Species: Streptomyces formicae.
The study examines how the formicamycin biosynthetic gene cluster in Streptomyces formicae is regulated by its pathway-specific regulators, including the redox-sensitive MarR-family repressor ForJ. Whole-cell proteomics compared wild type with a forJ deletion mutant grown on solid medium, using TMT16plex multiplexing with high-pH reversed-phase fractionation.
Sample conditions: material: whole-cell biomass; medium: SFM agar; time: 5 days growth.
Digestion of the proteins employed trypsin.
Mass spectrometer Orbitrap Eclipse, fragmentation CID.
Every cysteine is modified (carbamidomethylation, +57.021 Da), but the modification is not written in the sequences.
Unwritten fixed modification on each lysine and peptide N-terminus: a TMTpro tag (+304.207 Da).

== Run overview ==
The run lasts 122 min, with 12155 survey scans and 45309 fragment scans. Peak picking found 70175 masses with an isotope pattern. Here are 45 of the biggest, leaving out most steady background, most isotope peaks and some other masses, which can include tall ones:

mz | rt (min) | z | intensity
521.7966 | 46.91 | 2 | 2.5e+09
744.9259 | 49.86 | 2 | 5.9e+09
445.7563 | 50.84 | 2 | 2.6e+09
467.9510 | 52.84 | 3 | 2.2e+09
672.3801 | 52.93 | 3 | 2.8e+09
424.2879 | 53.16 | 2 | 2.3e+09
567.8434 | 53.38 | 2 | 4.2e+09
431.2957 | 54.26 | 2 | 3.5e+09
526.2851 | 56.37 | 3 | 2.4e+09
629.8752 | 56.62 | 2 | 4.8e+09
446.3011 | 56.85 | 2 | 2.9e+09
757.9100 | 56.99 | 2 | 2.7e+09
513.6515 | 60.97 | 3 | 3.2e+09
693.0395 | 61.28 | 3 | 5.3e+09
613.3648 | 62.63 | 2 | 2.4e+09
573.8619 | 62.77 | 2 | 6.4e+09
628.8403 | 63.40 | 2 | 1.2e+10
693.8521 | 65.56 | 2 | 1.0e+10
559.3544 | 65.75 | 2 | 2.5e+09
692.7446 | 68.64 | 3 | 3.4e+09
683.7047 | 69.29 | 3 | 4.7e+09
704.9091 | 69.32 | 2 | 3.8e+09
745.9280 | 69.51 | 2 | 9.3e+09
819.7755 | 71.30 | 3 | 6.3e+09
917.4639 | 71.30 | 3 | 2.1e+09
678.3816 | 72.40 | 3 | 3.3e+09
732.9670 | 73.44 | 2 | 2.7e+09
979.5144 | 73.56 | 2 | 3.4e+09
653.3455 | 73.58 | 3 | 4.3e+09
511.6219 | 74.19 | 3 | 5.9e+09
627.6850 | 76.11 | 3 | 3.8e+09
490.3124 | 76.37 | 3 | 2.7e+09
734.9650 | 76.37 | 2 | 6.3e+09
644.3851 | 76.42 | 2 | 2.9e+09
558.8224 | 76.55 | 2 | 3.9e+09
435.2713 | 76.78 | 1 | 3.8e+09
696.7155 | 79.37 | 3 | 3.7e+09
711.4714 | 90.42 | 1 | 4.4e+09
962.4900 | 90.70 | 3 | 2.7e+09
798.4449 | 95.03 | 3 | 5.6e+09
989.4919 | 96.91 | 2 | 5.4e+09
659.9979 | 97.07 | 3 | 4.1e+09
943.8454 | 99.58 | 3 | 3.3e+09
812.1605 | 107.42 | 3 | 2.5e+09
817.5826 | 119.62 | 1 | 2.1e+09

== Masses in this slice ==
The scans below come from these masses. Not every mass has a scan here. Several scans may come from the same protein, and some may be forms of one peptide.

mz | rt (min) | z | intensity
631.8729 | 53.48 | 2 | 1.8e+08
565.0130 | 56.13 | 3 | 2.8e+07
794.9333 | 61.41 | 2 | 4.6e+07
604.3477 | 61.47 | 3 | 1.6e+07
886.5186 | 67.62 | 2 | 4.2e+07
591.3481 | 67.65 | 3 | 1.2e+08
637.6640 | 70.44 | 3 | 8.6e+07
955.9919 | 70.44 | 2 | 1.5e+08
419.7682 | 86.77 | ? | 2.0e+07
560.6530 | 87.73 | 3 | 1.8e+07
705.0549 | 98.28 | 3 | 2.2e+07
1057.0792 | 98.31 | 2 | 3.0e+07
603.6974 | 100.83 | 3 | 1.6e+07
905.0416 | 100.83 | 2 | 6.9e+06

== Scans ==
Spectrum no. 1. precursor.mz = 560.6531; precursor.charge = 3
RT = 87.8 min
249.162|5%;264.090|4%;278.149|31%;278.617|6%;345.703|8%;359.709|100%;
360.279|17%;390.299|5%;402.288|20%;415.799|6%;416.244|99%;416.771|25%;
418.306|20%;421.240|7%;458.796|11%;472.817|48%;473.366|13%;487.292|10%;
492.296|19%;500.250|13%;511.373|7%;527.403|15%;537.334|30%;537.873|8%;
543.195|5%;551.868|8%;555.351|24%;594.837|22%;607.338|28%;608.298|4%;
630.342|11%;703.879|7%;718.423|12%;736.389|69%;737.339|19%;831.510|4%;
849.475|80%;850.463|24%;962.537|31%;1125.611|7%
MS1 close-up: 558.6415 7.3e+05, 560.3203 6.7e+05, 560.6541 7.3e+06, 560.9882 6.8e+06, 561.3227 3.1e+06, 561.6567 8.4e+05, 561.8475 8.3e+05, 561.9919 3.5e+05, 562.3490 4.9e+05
Assignment: LHYLIEDAFVR
Estimated probability: 99%
Also possible: n/a
Peak annotations:
421.240 y3
492.296 y4
607.338 y5
736.389 y6
849.475 y7
962.537 y8
1125.611 y9
418.306 b1
555.351 b2
718.423 b3
359.709 b3 2+
831.510 b4
416.244 b4 2+
472.817 b5 2+
537.334 b6 2+
594.837 b7 2+
630.342 b8 2+
703.879 b9 2+
390.299 a1

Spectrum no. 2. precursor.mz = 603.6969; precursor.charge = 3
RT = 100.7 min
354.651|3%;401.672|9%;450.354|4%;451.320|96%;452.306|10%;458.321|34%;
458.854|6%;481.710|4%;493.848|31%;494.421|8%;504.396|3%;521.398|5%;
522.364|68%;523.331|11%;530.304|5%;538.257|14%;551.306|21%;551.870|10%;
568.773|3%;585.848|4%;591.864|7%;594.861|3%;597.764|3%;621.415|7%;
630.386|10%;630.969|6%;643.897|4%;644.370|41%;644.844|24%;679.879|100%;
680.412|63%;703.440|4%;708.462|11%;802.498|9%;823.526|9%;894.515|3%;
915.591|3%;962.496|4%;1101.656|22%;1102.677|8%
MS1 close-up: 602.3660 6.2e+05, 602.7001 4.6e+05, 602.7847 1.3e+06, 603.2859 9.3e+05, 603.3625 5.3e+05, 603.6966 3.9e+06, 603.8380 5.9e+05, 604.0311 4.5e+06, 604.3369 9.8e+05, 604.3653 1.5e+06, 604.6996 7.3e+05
Assignment: AVVEVLADWAK
Estimated probability: 99%
Also possible: n/a
Peak annotations:
451.320 y1
522.364 y2
708.462 y3
894.515 y5
703.440 b4
802.498 b5
915.591 b6
1101.656 b8
1102.677 b8 isotope

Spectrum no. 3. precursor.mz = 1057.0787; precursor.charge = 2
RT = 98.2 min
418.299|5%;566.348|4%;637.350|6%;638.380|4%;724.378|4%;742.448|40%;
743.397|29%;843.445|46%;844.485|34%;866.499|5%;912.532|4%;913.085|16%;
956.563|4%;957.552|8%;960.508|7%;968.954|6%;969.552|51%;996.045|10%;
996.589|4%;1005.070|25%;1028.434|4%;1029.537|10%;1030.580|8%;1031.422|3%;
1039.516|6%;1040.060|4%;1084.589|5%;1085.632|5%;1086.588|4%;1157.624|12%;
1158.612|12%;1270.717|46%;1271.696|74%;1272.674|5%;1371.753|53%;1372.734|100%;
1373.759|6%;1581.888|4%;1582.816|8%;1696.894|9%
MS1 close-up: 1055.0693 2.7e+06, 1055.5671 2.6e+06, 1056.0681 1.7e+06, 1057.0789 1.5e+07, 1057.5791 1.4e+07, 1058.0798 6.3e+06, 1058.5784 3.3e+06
Assignment: IVADYYGALTPINQLAS
Estimated probability: 99%
Also possible: n/a
Peak annotations:
843.445 y8
956.563 y9
1084.589 y11
418.299 b1
866.499 b5
1029.537 b6
1086.588 b7
1157.624 b8
1270.717 b9
1371.753 b10
1581.888 b12
1158.612 b8 isotope

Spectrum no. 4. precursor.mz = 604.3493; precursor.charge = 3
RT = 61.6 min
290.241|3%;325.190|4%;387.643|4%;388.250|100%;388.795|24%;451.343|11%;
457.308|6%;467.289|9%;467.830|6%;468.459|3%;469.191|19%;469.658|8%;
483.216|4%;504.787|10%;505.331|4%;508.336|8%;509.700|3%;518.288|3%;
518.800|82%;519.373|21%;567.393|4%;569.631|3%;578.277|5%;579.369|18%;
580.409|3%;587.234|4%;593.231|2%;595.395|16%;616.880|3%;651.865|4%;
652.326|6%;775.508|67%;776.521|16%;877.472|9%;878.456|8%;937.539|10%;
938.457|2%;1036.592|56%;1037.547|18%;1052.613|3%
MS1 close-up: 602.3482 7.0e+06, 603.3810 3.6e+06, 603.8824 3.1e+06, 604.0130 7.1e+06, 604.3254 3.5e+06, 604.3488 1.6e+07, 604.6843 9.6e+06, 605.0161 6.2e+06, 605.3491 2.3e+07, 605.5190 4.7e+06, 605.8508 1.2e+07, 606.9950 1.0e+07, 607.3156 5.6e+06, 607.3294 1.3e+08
Assignment: no peptide assigned

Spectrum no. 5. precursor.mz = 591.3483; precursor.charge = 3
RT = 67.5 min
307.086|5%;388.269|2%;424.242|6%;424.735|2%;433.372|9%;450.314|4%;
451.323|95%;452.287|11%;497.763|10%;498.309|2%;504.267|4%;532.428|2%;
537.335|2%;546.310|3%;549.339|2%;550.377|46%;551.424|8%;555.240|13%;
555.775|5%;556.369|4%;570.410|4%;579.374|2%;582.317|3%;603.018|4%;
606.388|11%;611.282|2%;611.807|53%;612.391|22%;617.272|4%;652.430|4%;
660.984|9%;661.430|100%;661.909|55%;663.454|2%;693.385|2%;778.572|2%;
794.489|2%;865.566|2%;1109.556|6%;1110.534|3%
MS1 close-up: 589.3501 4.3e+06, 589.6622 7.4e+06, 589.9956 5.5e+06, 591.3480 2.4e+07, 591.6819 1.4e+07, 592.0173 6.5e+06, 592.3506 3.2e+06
Assignment: TTVSTAEDLVK
Estimated probability: 99%
Also possible: n/a
Peak annotations:
451.323 y1
550.377 y2
663.454 y3
606.388 b3
693.385 b4
794.489 b5
1109.556 b8

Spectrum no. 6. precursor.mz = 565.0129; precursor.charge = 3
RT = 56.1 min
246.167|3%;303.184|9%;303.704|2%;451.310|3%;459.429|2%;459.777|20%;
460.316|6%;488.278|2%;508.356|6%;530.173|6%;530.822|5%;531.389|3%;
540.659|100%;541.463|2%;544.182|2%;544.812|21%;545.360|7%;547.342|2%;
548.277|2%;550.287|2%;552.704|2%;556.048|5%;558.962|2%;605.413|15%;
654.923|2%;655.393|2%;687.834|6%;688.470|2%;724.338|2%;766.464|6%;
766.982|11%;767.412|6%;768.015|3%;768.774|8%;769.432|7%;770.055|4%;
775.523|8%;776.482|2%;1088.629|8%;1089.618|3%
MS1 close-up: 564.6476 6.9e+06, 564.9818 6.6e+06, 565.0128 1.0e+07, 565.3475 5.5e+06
Assignment: RIAGTDGLPGK
Estimated probability: 99%
Also possible: n/a
Peak annotations:
451.310 y1
508.356 y2
605.413 y3
775.523 y5
459.777 b6 2+
488.278 b7 2+
1088.629 b8
544.812 b8 2+
246.167 y2-NH3 2+
1089.618 b8 isotope

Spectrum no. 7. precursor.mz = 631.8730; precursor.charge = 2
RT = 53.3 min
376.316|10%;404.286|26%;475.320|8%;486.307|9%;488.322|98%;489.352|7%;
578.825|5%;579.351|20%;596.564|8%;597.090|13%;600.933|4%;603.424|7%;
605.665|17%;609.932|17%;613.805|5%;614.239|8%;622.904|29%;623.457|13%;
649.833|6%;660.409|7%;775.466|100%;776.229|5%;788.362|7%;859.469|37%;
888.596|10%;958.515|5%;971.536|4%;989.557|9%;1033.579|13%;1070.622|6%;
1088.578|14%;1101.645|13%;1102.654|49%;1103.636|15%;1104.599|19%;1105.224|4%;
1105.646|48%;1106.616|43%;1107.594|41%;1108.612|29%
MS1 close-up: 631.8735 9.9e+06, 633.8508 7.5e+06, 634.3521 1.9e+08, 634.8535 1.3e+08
Assignment: VAQGDLTVR
Estimated probability: 99%
Also possible: n/a
Peak annotations:
488.322 y4
859.469 y8
404.286 b1
475.320 b2
660.409 b4
989.557 b7
971.536 b7-H2O
1070.622 b8-H2O

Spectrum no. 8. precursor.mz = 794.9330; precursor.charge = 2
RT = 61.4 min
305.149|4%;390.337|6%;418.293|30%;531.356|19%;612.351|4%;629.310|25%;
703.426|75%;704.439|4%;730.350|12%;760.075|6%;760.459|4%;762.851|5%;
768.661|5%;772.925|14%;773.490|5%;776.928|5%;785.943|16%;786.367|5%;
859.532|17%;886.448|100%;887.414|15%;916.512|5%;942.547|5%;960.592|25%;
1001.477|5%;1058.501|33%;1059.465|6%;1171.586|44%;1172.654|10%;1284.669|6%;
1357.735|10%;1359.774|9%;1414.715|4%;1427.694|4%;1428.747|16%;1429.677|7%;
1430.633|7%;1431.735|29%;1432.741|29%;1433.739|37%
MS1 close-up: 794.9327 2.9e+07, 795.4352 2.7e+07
Assignment: LIGDGVTPGNEGR
Estimated probability: 99%
Also possible: n/a
Peak annotations:
629.310 y6
730.350 y7
886.448 y9
1001.477 y10
1058.501 y11
1171.586 y12
418.293 b1
703.426 b4
760.459 b5
859.532 b6
960.592 b7
1357.735 b11
942.547 b7-H2O
785.943 p-H2O 2+
704.439 b4 isotope

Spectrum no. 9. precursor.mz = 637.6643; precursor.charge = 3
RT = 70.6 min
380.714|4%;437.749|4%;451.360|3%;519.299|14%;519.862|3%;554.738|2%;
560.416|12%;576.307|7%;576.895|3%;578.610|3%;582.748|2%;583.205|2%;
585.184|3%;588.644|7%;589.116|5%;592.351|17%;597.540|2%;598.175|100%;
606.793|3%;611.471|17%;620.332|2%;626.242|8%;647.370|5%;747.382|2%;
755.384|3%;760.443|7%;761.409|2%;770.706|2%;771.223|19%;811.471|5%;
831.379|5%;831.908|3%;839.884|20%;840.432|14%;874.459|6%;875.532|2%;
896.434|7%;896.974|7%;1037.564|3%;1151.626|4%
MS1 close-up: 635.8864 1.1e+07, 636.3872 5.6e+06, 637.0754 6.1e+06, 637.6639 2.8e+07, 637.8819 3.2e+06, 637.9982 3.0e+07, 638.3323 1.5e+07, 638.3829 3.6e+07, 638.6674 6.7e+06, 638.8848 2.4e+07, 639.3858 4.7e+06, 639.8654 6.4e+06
Assignment: DVQLNYNPTGSGAGIT
Estimated probability: 90%
Also possible: n/a
Peak annotations:
874.459 y10
519.299 b2
647.370 b3
760.443 b4
1037.564 b6
1151.626 b7

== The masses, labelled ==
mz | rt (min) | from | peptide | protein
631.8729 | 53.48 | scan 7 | VAQGDLTVR | RNA polymerase-binding transcription factor CarD (A0A291QAU8)
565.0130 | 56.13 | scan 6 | RIAGTDGLPGK | Peptidase S45, penicillin amidase (A0A291Q1Q8)
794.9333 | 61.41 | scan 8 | LIGDGVTPGNEGR | alaS
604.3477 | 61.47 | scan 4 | not assigned | -
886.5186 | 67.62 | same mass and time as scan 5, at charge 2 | TTVSTAEDLVK | serine-type D-Ala-D-Ala carboxypeptidase (A0A291QAI1)
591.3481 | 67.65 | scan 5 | TTVSTAEDLVK | serine-type D-Ala-D-Ala carboxypeptidase (A0A291QAI1)
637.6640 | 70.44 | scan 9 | DVQLNYNPTGSGAGIT | Phosphate-binding protein (A0A291QBG6)
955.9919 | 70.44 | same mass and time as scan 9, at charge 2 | DVQLNYNPTGSGAGIT | Phosphate-binding protein (A0A291QBG6)
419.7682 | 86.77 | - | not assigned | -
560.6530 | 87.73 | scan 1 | LHYLIEDAFVR | Putative prolyl aminopeptidase (A0A291Q2I3)
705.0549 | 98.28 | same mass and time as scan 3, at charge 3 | IVADYYGALTPINQLAS | frr
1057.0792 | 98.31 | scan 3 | IVADYYGALTPINQLAS | frr
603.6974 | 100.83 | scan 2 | AVVEVLADWAK | DNA 3'-5' helicase (A0A291QHP7)
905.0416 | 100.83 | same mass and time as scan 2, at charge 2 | AVVEVLADWAK | DNA 3'-5' helicase (A0A291QHP7)